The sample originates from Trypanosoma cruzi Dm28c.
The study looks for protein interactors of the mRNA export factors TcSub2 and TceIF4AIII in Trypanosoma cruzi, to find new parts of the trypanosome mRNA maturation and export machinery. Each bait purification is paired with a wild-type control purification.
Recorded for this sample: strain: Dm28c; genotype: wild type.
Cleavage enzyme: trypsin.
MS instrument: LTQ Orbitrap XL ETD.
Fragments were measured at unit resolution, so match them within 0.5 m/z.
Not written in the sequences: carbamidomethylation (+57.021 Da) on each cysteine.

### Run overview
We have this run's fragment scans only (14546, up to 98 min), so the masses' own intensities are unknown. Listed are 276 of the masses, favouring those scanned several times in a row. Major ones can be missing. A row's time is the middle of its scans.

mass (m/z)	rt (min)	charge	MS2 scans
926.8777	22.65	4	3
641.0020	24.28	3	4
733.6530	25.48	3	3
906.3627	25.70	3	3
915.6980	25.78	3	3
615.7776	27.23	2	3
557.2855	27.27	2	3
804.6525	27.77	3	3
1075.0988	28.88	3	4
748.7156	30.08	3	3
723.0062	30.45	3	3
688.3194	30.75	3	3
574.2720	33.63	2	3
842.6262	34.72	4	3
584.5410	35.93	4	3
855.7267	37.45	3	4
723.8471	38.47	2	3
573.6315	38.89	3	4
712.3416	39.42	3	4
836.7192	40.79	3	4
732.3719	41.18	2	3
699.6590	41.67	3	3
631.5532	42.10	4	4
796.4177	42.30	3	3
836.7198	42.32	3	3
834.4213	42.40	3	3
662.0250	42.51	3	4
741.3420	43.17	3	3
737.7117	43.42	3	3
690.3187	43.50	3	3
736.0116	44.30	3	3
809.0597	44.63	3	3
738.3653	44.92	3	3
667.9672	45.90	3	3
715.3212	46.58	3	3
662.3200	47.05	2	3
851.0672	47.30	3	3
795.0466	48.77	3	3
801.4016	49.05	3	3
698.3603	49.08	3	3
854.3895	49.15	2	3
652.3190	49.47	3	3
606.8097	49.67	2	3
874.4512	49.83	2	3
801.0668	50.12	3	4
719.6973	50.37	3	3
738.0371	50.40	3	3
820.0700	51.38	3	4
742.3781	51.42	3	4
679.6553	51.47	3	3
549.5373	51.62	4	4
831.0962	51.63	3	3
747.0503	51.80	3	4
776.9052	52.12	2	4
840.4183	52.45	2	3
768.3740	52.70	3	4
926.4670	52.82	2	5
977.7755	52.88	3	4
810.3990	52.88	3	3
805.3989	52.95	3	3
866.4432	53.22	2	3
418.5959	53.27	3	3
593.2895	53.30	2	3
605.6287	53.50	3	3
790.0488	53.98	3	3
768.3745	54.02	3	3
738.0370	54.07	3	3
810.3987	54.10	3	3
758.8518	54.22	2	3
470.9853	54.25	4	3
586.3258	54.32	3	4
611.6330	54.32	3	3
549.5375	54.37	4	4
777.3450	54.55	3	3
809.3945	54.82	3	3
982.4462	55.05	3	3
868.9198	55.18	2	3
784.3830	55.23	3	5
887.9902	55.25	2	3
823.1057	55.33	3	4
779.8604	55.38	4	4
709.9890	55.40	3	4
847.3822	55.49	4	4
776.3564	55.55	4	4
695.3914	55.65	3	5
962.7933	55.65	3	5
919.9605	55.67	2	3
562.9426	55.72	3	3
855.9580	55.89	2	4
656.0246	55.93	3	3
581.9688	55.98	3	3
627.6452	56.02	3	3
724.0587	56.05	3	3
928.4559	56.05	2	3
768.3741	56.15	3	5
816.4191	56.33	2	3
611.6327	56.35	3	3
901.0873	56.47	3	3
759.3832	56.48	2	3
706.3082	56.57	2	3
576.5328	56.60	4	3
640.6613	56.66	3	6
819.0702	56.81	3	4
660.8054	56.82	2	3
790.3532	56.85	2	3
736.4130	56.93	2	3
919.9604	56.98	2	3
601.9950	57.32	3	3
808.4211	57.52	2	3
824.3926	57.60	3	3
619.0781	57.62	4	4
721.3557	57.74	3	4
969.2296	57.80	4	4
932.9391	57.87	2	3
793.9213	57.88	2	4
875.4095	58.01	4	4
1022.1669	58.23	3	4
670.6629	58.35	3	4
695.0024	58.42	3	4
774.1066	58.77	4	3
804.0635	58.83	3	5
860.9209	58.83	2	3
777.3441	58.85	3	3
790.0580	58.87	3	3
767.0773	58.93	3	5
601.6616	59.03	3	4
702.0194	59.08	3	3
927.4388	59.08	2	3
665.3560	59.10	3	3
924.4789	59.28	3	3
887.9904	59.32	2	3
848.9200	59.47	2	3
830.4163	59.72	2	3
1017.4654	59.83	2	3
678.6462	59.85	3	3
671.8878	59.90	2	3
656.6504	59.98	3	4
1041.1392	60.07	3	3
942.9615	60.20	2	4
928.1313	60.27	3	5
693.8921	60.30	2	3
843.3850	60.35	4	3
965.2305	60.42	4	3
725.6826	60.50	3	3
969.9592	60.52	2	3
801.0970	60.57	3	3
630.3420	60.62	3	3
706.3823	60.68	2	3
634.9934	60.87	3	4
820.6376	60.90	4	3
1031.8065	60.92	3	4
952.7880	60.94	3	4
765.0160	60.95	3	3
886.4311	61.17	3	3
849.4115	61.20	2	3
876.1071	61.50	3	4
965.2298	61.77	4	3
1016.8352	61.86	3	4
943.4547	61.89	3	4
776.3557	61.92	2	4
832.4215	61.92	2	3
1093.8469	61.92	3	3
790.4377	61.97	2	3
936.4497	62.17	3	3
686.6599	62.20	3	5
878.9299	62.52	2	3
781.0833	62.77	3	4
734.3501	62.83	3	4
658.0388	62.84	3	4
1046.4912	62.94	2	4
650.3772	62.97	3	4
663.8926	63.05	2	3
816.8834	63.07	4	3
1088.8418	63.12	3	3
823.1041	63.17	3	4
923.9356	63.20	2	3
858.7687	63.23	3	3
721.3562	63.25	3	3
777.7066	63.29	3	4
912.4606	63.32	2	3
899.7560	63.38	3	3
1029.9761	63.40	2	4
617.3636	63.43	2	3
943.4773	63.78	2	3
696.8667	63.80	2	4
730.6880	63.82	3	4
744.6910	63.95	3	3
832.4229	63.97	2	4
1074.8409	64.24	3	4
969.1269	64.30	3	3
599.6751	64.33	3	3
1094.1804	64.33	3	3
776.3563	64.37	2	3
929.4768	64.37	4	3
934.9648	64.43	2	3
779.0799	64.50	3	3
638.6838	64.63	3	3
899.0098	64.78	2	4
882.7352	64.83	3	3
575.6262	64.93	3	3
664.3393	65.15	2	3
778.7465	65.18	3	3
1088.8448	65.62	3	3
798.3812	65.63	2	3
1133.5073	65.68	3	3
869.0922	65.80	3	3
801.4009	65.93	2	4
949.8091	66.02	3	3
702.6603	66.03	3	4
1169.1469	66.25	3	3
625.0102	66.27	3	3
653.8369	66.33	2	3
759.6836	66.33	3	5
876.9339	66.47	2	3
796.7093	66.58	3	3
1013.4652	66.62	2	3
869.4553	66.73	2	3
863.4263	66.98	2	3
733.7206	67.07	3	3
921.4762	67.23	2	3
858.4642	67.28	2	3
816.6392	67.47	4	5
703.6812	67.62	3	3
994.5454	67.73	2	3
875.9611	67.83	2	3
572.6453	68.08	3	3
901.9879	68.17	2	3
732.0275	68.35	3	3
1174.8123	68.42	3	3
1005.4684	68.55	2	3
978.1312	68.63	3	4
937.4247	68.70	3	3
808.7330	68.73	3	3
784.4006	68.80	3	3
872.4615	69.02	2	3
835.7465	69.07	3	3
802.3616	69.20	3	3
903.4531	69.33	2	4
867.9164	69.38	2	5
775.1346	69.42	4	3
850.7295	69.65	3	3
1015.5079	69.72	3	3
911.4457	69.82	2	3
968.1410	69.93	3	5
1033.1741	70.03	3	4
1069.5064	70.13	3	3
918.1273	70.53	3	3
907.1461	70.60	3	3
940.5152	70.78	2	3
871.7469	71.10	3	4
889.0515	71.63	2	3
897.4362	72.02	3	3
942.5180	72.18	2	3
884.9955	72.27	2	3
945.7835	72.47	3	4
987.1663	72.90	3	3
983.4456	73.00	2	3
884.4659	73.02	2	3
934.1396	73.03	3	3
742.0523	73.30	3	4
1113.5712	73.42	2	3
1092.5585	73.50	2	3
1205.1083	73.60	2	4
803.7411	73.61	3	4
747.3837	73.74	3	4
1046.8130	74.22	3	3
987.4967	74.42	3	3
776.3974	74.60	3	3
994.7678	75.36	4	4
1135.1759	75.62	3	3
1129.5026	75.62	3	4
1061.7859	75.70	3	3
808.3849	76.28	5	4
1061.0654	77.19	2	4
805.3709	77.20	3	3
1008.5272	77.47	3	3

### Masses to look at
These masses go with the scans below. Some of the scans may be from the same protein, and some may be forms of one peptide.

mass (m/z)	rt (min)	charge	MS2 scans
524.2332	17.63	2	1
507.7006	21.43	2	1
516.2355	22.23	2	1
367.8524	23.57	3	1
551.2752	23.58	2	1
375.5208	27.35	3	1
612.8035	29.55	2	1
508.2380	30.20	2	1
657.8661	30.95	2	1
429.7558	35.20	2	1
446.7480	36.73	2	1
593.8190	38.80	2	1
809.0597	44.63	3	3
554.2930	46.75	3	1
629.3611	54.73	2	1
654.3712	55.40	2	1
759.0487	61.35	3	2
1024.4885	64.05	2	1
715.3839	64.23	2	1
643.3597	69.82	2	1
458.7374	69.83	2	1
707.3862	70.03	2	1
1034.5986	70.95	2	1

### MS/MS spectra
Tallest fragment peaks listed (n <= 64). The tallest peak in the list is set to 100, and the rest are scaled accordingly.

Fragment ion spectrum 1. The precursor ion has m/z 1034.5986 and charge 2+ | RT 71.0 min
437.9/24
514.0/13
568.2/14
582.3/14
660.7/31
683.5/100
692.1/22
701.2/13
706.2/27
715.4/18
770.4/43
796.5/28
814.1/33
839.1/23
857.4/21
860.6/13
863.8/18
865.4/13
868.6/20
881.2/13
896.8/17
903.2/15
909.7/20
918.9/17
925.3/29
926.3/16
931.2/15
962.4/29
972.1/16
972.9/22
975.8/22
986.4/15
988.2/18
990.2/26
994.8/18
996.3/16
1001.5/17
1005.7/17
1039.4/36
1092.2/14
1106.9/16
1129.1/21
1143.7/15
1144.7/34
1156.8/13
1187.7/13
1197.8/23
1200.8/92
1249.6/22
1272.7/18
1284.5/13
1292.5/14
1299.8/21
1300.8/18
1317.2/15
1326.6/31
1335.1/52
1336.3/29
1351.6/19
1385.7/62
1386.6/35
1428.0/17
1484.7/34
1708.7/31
Fragment ions:
ion	m/z
y7	683.5
y8	796.5
y9	909.7
y11	1143.7
y12	1200.8
y13	1299.8
y14	1428.0
y15	1484.7
y17²⁺	814.1
b10	868.6
b11	925.3
b14	1272.7
b15	1385.7
b18	1708.7
y6-H2O	568.2
b11 isotope	926.3
y13 isotope	1300.8
b15 isotope	1386.6
Proposed sequence: VVVSGAAGQVGYALLPLIAGGR (confidence 0.90)
Protein: Malate dehydrogenase (TCDM_07857, V5BI57)

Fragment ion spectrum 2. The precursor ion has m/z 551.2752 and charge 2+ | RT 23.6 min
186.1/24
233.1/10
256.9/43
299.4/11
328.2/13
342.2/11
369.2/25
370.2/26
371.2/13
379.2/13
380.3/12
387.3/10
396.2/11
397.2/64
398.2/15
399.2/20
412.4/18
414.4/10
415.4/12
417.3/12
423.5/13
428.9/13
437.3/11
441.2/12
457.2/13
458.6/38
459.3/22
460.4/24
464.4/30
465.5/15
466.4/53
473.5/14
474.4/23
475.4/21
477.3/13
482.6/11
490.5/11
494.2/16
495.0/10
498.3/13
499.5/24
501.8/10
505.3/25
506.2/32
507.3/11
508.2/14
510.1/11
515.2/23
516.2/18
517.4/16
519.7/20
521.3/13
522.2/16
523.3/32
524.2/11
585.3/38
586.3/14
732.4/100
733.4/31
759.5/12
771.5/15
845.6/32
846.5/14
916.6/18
Fragment ions:
ion	m/z
y3	369.2
y4	498.3
y5	585.3
y6	732.4
y7	845.6
y7²⁺	423.5
y8	916.6
y8²⁺	458.6
b2	186.1
b4	370.2
b9²⁺	464.4
a4	342.2
y7 isotope	846.5
Proposed sequence: NAAIFSEHGR (confidence 0.99)
Protein: Malate dehydrogenase (TCDM_07857, V5BI57)

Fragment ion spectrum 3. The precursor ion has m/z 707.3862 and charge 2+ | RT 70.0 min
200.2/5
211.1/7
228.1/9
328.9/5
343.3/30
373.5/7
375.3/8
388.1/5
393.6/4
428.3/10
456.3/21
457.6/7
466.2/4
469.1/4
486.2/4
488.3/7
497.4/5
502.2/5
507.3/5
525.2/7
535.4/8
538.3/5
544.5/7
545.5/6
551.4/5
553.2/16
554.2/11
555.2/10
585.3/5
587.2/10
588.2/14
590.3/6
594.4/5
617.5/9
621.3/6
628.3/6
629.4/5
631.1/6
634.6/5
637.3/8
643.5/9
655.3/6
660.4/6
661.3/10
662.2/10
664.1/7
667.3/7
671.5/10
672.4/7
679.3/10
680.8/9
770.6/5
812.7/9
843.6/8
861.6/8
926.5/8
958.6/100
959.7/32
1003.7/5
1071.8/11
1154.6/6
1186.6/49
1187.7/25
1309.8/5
Fragment ions:
ion	m/z
y3	375.3
y4	488.3
y5	617.5
y7	861.6
y8	958.6
y9	1071.8
y10	1186.6
b2	228.1
b3	343.3
b4	456.3
b5	553.2
b8	926.5
b10	1154.6
y7-H2O	843.6
b2-NH3	211.1
b5-H2O	535.4
b6-NH3	667.3
a2	200.2
a4	428.3
a5	525.2
y8 isotope	959.7
y10 isotope	1187.7
Proposed sequence: NIDLPMLEIDLK (confidence 0.99)
Protein: Thiol-dependent reductase 1 (TCDM_06784, V5DBY4)

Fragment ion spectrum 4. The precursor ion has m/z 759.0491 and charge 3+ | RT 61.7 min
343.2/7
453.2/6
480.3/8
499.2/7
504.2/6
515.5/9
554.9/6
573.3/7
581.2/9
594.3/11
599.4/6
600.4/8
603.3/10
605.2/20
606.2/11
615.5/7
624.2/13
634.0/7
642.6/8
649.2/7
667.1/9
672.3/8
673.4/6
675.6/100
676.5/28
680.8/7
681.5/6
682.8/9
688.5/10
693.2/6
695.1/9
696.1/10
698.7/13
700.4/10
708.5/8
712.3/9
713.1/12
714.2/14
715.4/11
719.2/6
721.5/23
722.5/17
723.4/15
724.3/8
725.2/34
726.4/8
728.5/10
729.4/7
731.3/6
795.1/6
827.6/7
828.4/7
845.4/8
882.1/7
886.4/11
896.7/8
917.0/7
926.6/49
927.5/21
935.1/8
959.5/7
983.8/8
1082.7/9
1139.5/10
Fragment ions:
ion	m/z
y4	624.2
y5	721.5
y8	1082.7
y9	1139.5
y11²⁺	675.6
y12²⁺	725.2
b5	599.4
b7	827.6
b8	926.6
b13²⁺	712.3
b17²⁺	983.8
b6-NH3	681.5
b8 isotope	927.5
Proposed sequence: VKLEEVEVPLGDDMPQWYK (confidence 0.99)
Protein: Thiol-dependent reductase 1 (TCDM_06784, V5DBY4)

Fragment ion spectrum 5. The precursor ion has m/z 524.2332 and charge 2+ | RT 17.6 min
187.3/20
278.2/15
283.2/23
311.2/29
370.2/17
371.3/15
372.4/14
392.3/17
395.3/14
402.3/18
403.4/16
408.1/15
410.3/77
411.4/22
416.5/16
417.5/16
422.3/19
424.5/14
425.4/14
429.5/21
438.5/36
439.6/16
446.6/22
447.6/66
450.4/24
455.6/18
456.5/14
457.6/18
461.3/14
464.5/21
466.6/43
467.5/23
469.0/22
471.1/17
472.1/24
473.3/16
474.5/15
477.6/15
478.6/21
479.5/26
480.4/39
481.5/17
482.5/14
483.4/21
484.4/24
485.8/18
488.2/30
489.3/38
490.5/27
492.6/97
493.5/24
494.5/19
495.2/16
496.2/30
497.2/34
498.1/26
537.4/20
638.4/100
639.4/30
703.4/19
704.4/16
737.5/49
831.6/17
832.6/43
Fragment ions:
ion	m/z
y3	450.4
y4	537.4
y5	638.4
y6	737.5
b2	311.2
b3	410.3
b3-H2O	392.3
a2	283.2
b3 isotope	411.4
y5 isotope	639.4
Proposed sequence: M(ox)YVTSM(ox)QR (confidence 0.95)
Protein: Thiol-dependent reductase 1 (TCDM_06784, V5DBY4)

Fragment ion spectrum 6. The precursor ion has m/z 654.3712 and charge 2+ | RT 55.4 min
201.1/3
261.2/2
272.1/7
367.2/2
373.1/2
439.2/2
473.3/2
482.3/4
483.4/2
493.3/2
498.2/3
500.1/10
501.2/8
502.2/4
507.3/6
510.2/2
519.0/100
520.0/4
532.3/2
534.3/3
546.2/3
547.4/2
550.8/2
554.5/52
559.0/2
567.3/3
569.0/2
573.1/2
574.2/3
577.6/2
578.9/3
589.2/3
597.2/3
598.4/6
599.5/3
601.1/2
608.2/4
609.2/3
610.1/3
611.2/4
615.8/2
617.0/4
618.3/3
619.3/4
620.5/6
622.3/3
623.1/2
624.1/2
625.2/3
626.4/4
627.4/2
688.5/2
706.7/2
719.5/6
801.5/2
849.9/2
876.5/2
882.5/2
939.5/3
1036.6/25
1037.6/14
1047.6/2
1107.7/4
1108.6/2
Fragment ions:
ion	m/z
y2	261.2
y4	507.3
y5	620.5
y6	719.5
y7	882.5
y8	939.5
y9	1036.6
y9²⁺	519.0
y10	1107.7
y10²⁺	554.5
b2	201.1
b3	272.1
b6	589.2
b7	688.5
b8	801.5
b10	1047.6
y9 isotope	1037.6
y10 isotope	1108.6
Proposed sequence: SLAPGYVLFVNK (confidence 0.99)
Protein: Thiol-dependent reductase 1 (TCDM_06784, V5DBY4)

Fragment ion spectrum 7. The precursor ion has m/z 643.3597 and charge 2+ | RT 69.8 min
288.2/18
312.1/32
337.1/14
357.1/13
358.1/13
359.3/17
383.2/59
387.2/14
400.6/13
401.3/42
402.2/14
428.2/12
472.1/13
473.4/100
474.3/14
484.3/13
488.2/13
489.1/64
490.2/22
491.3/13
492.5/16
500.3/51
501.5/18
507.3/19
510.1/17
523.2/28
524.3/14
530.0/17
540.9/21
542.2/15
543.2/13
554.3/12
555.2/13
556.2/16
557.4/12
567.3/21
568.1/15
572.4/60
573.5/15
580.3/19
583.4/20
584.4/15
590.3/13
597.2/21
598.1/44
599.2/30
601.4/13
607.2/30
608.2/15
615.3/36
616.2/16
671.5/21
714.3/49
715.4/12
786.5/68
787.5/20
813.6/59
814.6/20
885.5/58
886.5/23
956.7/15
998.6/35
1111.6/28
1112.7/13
Fragment ions:
ion	m/z
y2	288.2
y3	359.3
y4	473.4
y5	572.4
y6	671.5
y7	786.5
y8	885.5
y9	956.7
b4	401.3
b5	500.3
b6	615.3
b7	714.3
b8	813.6
b10	998.6
b11	1111.6
b3-H2O	312.1
b4-H2O	383.2
b4 isotope	402.2
y4 isotope	474.3
b5 isotope	501.5
y5 isotope	573.5
b6 isotope	616.2
b7 isotope	715.4
y7 isotope	787.5
b8 isotope	814.6
y8 isotope	886.5
b11 isotope	1112.7
Proposed sequence: (fo)-TVTAVDVVNALR (confidence 0.90)
Protein: Histone H4 (TCDM_13771, V5BAE8)

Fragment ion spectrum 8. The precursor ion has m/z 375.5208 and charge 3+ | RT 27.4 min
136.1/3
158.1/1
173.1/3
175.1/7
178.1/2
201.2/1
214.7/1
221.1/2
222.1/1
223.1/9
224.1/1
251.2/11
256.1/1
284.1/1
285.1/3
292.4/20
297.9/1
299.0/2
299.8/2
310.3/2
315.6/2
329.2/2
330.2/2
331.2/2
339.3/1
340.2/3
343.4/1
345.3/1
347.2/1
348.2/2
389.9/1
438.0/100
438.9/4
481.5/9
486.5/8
Fragment ions:
ion	m/z
y1	175.1
y7²⁺	438.0
y8²⁺	481.5
b2	251.2
b6-H2O²⁺	340.2
a2	223.1
Proposed sequence: YSPFSDRPR (confidence 0.99)
Protein: Thiol-dependent reductase 1 (TCDM_06784, V5DBY4)

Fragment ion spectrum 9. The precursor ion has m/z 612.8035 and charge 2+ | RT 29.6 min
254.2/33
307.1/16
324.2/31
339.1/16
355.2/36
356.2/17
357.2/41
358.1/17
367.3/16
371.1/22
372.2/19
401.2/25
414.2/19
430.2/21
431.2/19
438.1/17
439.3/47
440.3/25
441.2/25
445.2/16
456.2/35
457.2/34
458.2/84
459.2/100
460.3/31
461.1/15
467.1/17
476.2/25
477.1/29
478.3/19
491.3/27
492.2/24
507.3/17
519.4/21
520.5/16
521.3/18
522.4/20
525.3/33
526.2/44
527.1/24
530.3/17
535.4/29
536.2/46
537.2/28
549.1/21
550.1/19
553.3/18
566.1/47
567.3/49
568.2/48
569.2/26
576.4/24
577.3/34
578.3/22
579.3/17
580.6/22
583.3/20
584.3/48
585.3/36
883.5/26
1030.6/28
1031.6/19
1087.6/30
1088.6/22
Fragment ions:
ion	m/z
y9	883.5
y10	1030.6
y11	1087.6
b5	456.2
b3-H2O	324.2
a4	371.1
y10 isotope	1031.6
y11 isotope	1088.6
Proposed sequence: HGFGGATSSLYK (confidence 0.80)
Protein: ParcG domain containing protein (TCDM_08320, V5B824), if the peptide is right

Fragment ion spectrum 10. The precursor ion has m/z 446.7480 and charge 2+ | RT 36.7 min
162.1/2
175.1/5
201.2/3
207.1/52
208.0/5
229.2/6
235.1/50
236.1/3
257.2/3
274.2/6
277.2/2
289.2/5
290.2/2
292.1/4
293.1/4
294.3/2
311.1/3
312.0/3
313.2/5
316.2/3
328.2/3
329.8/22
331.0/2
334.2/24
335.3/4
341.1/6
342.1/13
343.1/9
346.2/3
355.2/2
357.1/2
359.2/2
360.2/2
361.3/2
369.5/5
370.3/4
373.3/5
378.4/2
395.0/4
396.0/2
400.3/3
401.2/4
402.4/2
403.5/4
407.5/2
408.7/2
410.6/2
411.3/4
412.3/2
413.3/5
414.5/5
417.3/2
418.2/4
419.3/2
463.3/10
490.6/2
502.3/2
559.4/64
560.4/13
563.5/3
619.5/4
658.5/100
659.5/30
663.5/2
Fragment ions:
ion	m/z
y1	175.1
y2	274.2
y3	373.3
y5	559.4
y6	658.5
y6²⁺	329.8
b2	235.1
b3	334.2
b4	463.3
y2-NH3	257.2
y4-NH3	413.3
b3-H2O	316.2
b5-H2O	502.3
a2	207.1
y5 isotope	560.4
y6 isotope	659.5
Proposed sequence: SFVEGVVR (confidence 0.99)
Protein: Histone H4 (TCDM_13771, V5BAE8)

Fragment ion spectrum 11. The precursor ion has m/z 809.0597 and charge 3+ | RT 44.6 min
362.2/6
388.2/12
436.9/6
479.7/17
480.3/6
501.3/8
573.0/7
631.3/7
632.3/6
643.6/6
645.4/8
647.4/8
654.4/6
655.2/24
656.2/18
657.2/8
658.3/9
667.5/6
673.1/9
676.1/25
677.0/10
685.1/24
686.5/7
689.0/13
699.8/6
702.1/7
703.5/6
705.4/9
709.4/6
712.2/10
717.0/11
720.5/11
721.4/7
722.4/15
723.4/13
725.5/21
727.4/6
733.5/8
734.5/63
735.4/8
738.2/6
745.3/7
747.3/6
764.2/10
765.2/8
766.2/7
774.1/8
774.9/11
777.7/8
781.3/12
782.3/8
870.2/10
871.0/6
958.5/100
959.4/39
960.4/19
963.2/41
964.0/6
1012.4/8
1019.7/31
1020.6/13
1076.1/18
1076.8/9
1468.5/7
Fragment ions:
ion	m/z
y6	647.4
y9	958.5
y9²⁺	479.7
y17²⁺	870.2
y18²⁺	963.2
y19²⁺	1019.7
y20²⁺	1076.1
b3	388.2
b4	501.3
b12²⁺	685.1
b13²⁺	734.5
b6-NH3	727.4
b12-H2O²⁺	676.1
b13-H2O²⁺	725.5
b14-H2O²⁺	774.1
y9 isotope	959.4
Proposed sequence: NCIIWGNHSGTQVPDVNSATVR (confidence 0.90)
Protein: Malate dehydrogenase (TCDM_07857, V5BI57)

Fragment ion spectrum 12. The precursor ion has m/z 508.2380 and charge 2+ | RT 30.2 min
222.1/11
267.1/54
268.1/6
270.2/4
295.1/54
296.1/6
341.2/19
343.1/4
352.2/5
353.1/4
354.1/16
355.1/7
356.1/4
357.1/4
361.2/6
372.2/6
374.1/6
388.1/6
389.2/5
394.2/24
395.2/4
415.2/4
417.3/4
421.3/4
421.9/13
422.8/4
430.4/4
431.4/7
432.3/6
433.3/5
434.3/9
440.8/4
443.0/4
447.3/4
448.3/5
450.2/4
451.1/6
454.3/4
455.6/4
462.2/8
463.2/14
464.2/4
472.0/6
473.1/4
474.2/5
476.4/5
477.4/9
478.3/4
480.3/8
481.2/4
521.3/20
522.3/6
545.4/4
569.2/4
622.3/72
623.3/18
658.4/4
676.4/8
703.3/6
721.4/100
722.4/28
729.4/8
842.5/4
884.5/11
Fragment ions:
ion	m/z
y3	434.3
y4	521.3
y5	622.3
y6	721.4
y7	884.5
b2	295.1
b3	394.2
y3-NH3	417.3
y6-H2O	703.3
b4-H2O	477.4
a2	267.1
b3 isotope	395.2
b4-H2O isotope	478.3
y4 isotope	522.3
y5 isotope	623.3
y6 isotope	722.4
Proposed sequence: MYVTSMQR (confidence 0.99)
Protein: Thiol-dependent reductase 1 (TCDM_06784, V5DBY4)

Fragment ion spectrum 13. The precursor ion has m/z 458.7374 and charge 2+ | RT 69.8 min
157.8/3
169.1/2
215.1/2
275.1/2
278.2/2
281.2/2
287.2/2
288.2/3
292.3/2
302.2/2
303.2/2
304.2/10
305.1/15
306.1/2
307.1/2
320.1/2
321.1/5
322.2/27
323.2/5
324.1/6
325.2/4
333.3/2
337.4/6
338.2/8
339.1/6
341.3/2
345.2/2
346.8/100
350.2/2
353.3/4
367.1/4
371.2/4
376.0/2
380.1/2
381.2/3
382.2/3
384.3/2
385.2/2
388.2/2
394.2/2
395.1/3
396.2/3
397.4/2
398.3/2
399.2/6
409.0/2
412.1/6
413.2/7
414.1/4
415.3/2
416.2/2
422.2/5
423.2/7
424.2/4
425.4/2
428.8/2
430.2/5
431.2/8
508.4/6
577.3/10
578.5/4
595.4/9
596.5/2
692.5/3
Fragment ions:
ion	m/z
y3	508.4
y5	692.5
y5²⁺	346.8
b5-H2O	577.3
b3-H2O or y2-H2O	304.2
b3-NH3 or y2-NH3	305.1
y2 or b3	322.2
y4 or b5	595.4
b5-H2O isotope	578.5
Proposed sequence: (pyro)-QLPSWFR (confidence 0.80)
Protein: Thiol-dependent reductase 1 (TCDM_06784, V5DBY4), if the peptide is right

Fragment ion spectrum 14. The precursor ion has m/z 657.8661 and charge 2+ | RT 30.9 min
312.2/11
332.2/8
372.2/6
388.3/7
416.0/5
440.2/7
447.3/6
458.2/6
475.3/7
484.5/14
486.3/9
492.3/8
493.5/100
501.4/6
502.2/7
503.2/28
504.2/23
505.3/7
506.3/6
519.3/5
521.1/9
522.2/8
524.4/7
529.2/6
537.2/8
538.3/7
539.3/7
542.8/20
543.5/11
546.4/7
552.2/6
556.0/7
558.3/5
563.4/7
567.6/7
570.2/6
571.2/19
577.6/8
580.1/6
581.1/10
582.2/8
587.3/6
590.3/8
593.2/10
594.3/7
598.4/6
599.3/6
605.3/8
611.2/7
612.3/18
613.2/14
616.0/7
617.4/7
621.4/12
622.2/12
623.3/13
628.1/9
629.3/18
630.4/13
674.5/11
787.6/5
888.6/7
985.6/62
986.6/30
Fragment ions:
ion	m/z
y3	332.2
y4	447.3
y5	546.4
y6	674.5
y7	787.6
y8	888.6
y9	985.6
y9²⁺	493.5
y10²⁺	542.8
b3-H2O	312.2
b6-H2O	623.3
y9 isotope	986.6
Proposed sequence: ETVPTLQVDGKK (confidence 0.99)
Protein: Thiol-dependent reductase 1 (TCDM_06784, V5DBY4)

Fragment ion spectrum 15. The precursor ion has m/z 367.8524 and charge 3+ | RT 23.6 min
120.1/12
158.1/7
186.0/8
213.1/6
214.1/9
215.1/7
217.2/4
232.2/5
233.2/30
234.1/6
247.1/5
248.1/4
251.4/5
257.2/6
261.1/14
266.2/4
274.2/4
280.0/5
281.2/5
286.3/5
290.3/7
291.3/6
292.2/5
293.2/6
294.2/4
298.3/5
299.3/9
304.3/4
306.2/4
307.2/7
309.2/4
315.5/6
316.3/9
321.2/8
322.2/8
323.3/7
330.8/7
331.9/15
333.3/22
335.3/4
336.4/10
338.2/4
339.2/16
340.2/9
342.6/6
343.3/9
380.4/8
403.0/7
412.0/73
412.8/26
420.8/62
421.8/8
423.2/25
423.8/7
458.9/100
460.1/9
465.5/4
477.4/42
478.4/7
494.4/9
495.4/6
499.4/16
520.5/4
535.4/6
The same neutral mass as scan 2, at another charge and at about the same time. The peaks in common include scan 2's b2, y7²⁺ and y8²⁺.
Fragment ions:
ion	m/z
y2	232.2
y7²⁺	423.2
y8²⁺	458.9
y9²⁺	494.4
b2	186.0
b3	257.2
y2-H2O	214.1
immonium F	120.1
Proposed sequence: NAAIFSEHGR (confidence 0.90)
Protein: Malate dehydrogenase (TCDM_07857, V5BI57)

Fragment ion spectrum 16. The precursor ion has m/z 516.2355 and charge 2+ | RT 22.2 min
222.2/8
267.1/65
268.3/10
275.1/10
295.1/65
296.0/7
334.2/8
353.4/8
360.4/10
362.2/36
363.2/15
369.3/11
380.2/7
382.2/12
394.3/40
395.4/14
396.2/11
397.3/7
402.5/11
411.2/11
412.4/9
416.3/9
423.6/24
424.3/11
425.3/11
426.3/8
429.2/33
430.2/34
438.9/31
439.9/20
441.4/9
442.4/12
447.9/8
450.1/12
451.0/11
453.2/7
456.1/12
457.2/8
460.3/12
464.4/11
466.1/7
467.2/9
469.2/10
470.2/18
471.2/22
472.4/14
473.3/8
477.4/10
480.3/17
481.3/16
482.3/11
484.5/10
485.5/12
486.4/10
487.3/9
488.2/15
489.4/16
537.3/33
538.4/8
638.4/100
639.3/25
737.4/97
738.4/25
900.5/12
Relative to scan 5, the neutral mass is about 16.00 Da lighter. Shared peaks include scan 5's y4, y5 and y6. Shifted by that mass: scan 5's b2 to 295.1, b3 to 394.3.
Fragment ions:
ion	m/z
y4	537.3
y5	638.4
y6	737.4
y6²⁺	369.3
y7	900.5
b2	295.1
b3	394.3
a2	267.1
b3 isotope	395.4
y4 isotope	538.4
y5 isotope	639.3
y6 isotope	738.4
Proposed sequence: MYVTSM(ox)QR (confidence 0.98)
Protein: Thiol-dependent reductase 1 (TCDM_06784, V5DBY4)

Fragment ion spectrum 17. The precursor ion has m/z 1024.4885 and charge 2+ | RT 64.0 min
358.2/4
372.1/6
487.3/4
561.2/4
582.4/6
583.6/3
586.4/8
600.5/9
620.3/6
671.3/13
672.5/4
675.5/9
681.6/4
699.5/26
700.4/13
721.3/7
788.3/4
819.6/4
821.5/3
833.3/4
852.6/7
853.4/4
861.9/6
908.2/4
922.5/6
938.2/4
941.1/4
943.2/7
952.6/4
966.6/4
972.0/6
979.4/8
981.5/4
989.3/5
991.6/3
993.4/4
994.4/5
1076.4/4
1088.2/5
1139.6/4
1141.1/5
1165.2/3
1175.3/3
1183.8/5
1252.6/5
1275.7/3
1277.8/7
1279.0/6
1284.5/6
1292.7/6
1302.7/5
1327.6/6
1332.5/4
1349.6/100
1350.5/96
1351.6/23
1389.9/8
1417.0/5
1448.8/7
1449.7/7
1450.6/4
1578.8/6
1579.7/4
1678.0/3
Compared with scan 4, this peptide measures about 227.16 Da lighter. The peaks in common include scan 4's y5, y9 and y11²⁺. Shifted by that mass: scan 4's b5 to 372.1 (b3 here), b7 to 600.5 (b5 here), b8 to 699.5 (b6 here).
Fragment ions:
ion	m/z
y5	721.3
y6	852.6
y9	1139.6
y10	1252.6
y11	1349.6
y11²⁺	675.5
y12	1448.8
b3	372.1
b5	600.5
b6	699.5
b9	966.6
b12	1327.6
b5-H2O	582.4
b6-H2O	681.6
a6	671.3
b6 isotope	700.4
y6 isotope	853.4
y11 isotope	1350.5
y12 isotope	1449.7
Proposed sequence: LEEVEVPLGDDMPQWYK (confidence 0.99)
Protein: Thiol-dependent reductase 1 (TCDM_06784, V5DBY4)

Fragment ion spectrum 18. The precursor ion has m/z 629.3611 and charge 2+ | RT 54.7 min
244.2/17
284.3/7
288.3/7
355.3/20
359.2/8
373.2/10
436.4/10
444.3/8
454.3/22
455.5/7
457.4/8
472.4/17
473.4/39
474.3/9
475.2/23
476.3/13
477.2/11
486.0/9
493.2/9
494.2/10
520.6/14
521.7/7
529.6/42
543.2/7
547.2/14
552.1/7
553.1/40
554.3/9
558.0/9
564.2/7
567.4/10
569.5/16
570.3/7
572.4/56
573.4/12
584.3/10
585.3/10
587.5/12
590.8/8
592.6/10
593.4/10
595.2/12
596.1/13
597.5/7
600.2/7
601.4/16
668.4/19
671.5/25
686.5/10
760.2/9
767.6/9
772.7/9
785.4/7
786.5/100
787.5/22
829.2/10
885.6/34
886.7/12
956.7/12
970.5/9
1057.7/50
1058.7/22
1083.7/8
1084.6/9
Relative to scan 7, the neutral mass is about 28.00 Da lighter. Shared peaks include scan 7's y2, y3, y4, y5, y6, y7, y8 and y9. Shifted by that mass: that scan's b4 to 373.2, b5 to 472.4, b6 to 587.5, b7 to 686.5, b8 to 785.4.
Fragment ions:
ion	m/z
y2	288.3
y3	359.2
y4	473.4
y5	572.4
y6	671.5
y7	786.5
y8	885.6
y9	956.7
y10	1057.7
y10²⁺	529.6
b4	373.2
b5	472.4
b6	587.5
b7	686.5
b8	785.4
b10	970.5
b11	1083.7
b3-H2O	284.3
b4-H2O	355.3
b5-H2O	454.3
b6-H2O	569.5
b7-H2O	668.4
b8-H2O	767.6
b5-H2O isotope	455.5
y4 isotope	474.3
b6-H2O isotope	570.3
y5 isotope	573.4
y7 isotope	787.5
y8 isotope	886.7
y10 isotope	1058.7
Proposed sequence: TVTAVDVVNALR (confidence 0.99)
Protein: Histone H4 (TCDM_13771, V5BAE8)

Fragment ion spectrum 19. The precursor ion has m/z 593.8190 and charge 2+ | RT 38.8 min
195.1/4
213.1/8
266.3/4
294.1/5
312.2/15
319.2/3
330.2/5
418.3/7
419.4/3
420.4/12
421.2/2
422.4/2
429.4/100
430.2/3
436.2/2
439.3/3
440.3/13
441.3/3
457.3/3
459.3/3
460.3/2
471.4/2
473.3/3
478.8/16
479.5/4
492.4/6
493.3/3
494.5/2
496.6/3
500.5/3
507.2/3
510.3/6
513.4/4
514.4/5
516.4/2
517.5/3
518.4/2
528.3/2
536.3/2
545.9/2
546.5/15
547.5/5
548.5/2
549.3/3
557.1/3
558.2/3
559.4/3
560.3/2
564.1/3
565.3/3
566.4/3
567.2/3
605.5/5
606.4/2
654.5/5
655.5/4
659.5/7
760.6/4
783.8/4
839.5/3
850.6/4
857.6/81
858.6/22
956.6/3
Against scan 14, this peptide measures about 128.09 Da lighter. Moved by the same mass: that scan's y4 to 319.2 (y3 here), y5 to 418.3 (y4 here), y6 to 546.5 (y5 here), y7 to 659.5 (y6 here), y8 to 760.6 (y7 here).
Fragment ions:
ion	m/z
y3	319.2
y4	418.3
y5	546.5
y6	659.5
y7	760.6
y8	857.6
y8²⁺	429.4
y9	956.6
y9²⁺	478.8
b3	330.2
y8-H2O²⁺	420.4
b2-H2O	213.1
b3-H2O	312.2
b5-H2O	510.3
y4 isotope	419.4
y5 isotope	547.5
y8 isotope	858.6
Proposed sequence: ETVPTLQVDGK (confidence 0.99)
Protein: Thiol-dependent reductase 1 (TCDM_06784, V5DBY4)

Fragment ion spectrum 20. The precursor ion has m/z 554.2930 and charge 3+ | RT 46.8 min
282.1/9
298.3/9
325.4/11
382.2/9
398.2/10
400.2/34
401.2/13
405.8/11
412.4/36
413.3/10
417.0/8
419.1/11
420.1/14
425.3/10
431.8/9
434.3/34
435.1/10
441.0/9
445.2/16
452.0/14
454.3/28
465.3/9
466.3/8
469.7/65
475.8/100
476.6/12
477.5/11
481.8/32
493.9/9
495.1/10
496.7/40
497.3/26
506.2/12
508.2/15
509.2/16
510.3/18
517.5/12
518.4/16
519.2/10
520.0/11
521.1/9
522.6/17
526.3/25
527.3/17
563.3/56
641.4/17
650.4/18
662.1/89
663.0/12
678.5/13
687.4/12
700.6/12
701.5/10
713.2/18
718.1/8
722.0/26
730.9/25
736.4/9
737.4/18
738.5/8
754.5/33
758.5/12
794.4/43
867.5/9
Fragment ions:
ion	m/z
y4	563.3
y5	650.4
y6	737.4
y7	794.4
y13²⁺	687.4
y14²⁺	730.9
b7	641.4
b8	754.5
b9	867.5
b9²⁺	434.3
y6 isotope	738.5
Proposed sequence: ISSPANALIGSSPYQR (confidence 0.99)
Protein: Thiol-dependent reductase 1 (TCDM_06784, V5DBY4)

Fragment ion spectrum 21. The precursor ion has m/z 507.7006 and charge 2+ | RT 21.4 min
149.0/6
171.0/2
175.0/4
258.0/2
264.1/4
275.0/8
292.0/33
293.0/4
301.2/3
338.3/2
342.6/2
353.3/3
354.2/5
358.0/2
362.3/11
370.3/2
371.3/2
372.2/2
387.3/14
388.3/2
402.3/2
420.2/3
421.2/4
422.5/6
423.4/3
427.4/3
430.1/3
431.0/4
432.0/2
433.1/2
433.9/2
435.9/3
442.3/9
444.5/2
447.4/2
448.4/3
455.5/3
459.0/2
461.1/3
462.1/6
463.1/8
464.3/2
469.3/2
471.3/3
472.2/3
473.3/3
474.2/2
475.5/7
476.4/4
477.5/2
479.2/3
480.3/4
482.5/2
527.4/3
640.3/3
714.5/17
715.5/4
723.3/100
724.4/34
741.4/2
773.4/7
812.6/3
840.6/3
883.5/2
Fragment ions:
ion	m/z
y1	175.0
y3	463.1
y5	723.3
y5²⁺	362.3
y6²⁺	442.3
b2	292.0
a2	264.1
y3 isotope	464.3
y5 isotope	724.4
Proposed sequence: MCPYCQR (confidence 0.90)
Protein: Thiol-dependent reductase 1 (TCDM_06784, V5DBY4)

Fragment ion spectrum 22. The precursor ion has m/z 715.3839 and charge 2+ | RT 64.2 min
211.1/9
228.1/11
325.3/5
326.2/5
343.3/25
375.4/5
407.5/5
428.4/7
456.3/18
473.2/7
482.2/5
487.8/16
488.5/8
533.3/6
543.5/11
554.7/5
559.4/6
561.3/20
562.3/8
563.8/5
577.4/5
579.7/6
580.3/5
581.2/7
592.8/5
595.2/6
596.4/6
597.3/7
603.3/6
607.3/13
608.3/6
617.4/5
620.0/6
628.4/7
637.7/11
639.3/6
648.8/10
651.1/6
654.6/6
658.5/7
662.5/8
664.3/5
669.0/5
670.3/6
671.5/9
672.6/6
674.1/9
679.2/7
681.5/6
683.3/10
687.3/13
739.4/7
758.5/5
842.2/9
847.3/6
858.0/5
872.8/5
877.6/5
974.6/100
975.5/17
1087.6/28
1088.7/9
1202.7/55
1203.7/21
Compared with scan 3, this peptide measures about 16.00 Da heavier. Shared peaks include scan 3's b2, b3, b4, y3 and y5. Shifted by that mass: that scan's y7 to 877.6, y8 to 974.6, y9 to 1087.6, y10 to 1202.7.
Fragment ions:
ion	m/z
y3	375.4
y5	617.4
y7	877.6
y8	974.6
y8²⁺	487.8
y9	1087.6
y10	1202.7
y11²⁺	658.5
b2	228.1
b3	343.3
b4	456.3
b2-NH3	211.1
b3-H2O	325.3
b6-NH3	683.3
y8 isotope	975.5
y9 isotope	1088.7
y10 isotope	1203.7
Proposed sequence: NIDLPM(ox)LEIDLK (confidence 0.99)
Protein: Thiol-dependent reductase 1 (TCDM_06784, V5DBY4)

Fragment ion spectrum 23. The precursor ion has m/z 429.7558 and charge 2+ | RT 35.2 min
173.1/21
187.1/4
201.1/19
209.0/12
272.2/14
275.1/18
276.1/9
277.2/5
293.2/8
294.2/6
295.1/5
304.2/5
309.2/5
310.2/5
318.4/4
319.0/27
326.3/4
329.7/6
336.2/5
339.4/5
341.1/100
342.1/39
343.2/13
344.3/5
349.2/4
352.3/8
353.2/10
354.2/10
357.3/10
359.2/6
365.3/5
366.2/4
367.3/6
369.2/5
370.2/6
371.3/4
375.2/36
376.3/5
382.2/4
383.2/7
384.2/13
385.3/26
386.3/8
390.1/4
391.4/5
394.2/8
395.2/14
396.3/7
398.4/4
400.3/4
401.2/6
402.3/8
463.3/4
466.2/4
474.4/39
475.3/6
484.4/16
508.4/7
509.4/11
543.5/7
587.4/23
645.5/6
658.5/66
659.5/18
Fragment ions:
ion	m/z
y2	304.2
y3	375.2
y4	474.4
y5	587.4
y6	658.5
b2	201.1
b3	272.2
b4	385.3
b5	484.4
b4-H2O	367.3
a2	173.1
a4 or y3-H2O	357.3
y3 isotope	376.3
y4 isotope	475.3
y6 isotope	659.5
Proposed sequence: SLALVAER (confidence 0.99)
Protein: Malate dehydrogenase (TCDM_07857, V5BI57)

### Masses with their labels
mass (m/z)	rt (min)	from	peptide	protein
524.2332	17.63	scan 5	M(ox)YVTSM(ox)QR	Thiol-dependent reductase 1 (V5DBY4)
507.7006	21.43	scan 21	MCPYCQR	Thiol-dependent reductase 1 (V5DBY4)
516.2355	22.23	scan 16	MYVTSM(ox)QR	Thiol-dependent reductase 1 (V5DBY4)
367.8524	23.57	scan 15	NAAIFSEHGR	Malate dehydrogenase (V5BI57)
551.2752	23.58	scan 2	NAAIFSEHGR	Malate dehydrogenase (V5BI57)
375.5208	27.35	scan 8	YSPFSDRPR	Thiol-dependent reductase 1 (V5DBY4)
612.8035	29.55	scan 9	HGFGGATSSLYK (uncertain)	ParcG domain containing protein (V5B824), if the peptide is right
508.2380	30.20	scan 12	MYVTSMQR	Thiol-dependent reductase 1 (V5DBY4)
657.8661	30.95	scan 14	ETVPTLQVDGKK	Thiol-dependent reductase 1 (V5DBY4)
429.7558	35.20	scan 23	SLALVAER	Malate dehydrogenase (V5BI57)
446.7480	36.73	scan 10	SFVEGVVR	Histone H4 (V5BAE8)
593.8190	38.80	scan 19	ETVPTLQVDGK	Thiol-dependent reductase 1 (V5DBY4)
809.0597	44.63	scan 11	NCIIWGNHSGTQVPDVNSATVR	Malate dehydrogenase (V5BI57)
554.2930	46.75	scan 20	ISSPANALIGSSPYQR	Thiol-dependent reductase 1 (V5DBY4)
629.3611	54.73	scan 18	TVTAVDVVNALR	Histone H4 (V5BAE8)
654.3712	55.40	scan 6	SLAPGYVLFVNK	Thiol-dependent reductase 1 (V5DBY4)
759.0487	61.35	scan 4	VKLEEVEVPLGDDMPQWYK	Thiol-dependent reductase 1 (V5DBY4)
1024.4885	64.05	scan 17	LEEVEVPLGDDMPQWYK	Thiol-dependent reductase 1 (V5DBY4)
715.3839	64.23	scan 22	NIDLPM(ox)LEIDLK	Thiol-dependent reductase 1 (V5DBY4)
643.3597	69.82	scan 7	(fo)-TVTAVDVVNALR	Histone H4 (V5BAE8)
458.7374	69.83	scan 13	(pyro)-QLPSWFR (uncertain)	Thiol-dependent reductase 1 (V5DBY4), if the peptide is right
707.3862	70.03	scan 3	NIDLPMLEIDLK	Thiol-dependent reductase 1 (V5DBY4)
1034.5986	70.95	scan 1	VVVSGAAGQVGYALLPLIAGGR	Malate dehydrogenase (V5BI57)

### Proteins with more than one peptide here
- Scans 1, 2, 11, 15 and 23: 4 peptides of Malate dehydrogenase (TCDM_07857, V5BI57). These scans cover residues 10-31, 108-117, 167-174 and 184-205 of its 332 residues.
- Scans 3, 4, 5, 6, 8, 12, 14, 16, 17, 19, 20, 21 and 22: 10 peptides of Thiol-dependent reductase 1 (TCDM_06784, V5DBY4). These scans cover residues 11-17, 27-45, 51-62, 77-92, 187-194, 223-243 and 250-261 of its 445 residues. Scan 13 may belong here too.
- Scans 7, 10 and 18: 2 peptides of Histone H4 (TCDM_13771, V5BAE8). These scans cover residues 59-66 and 79-90 of its 100 residues.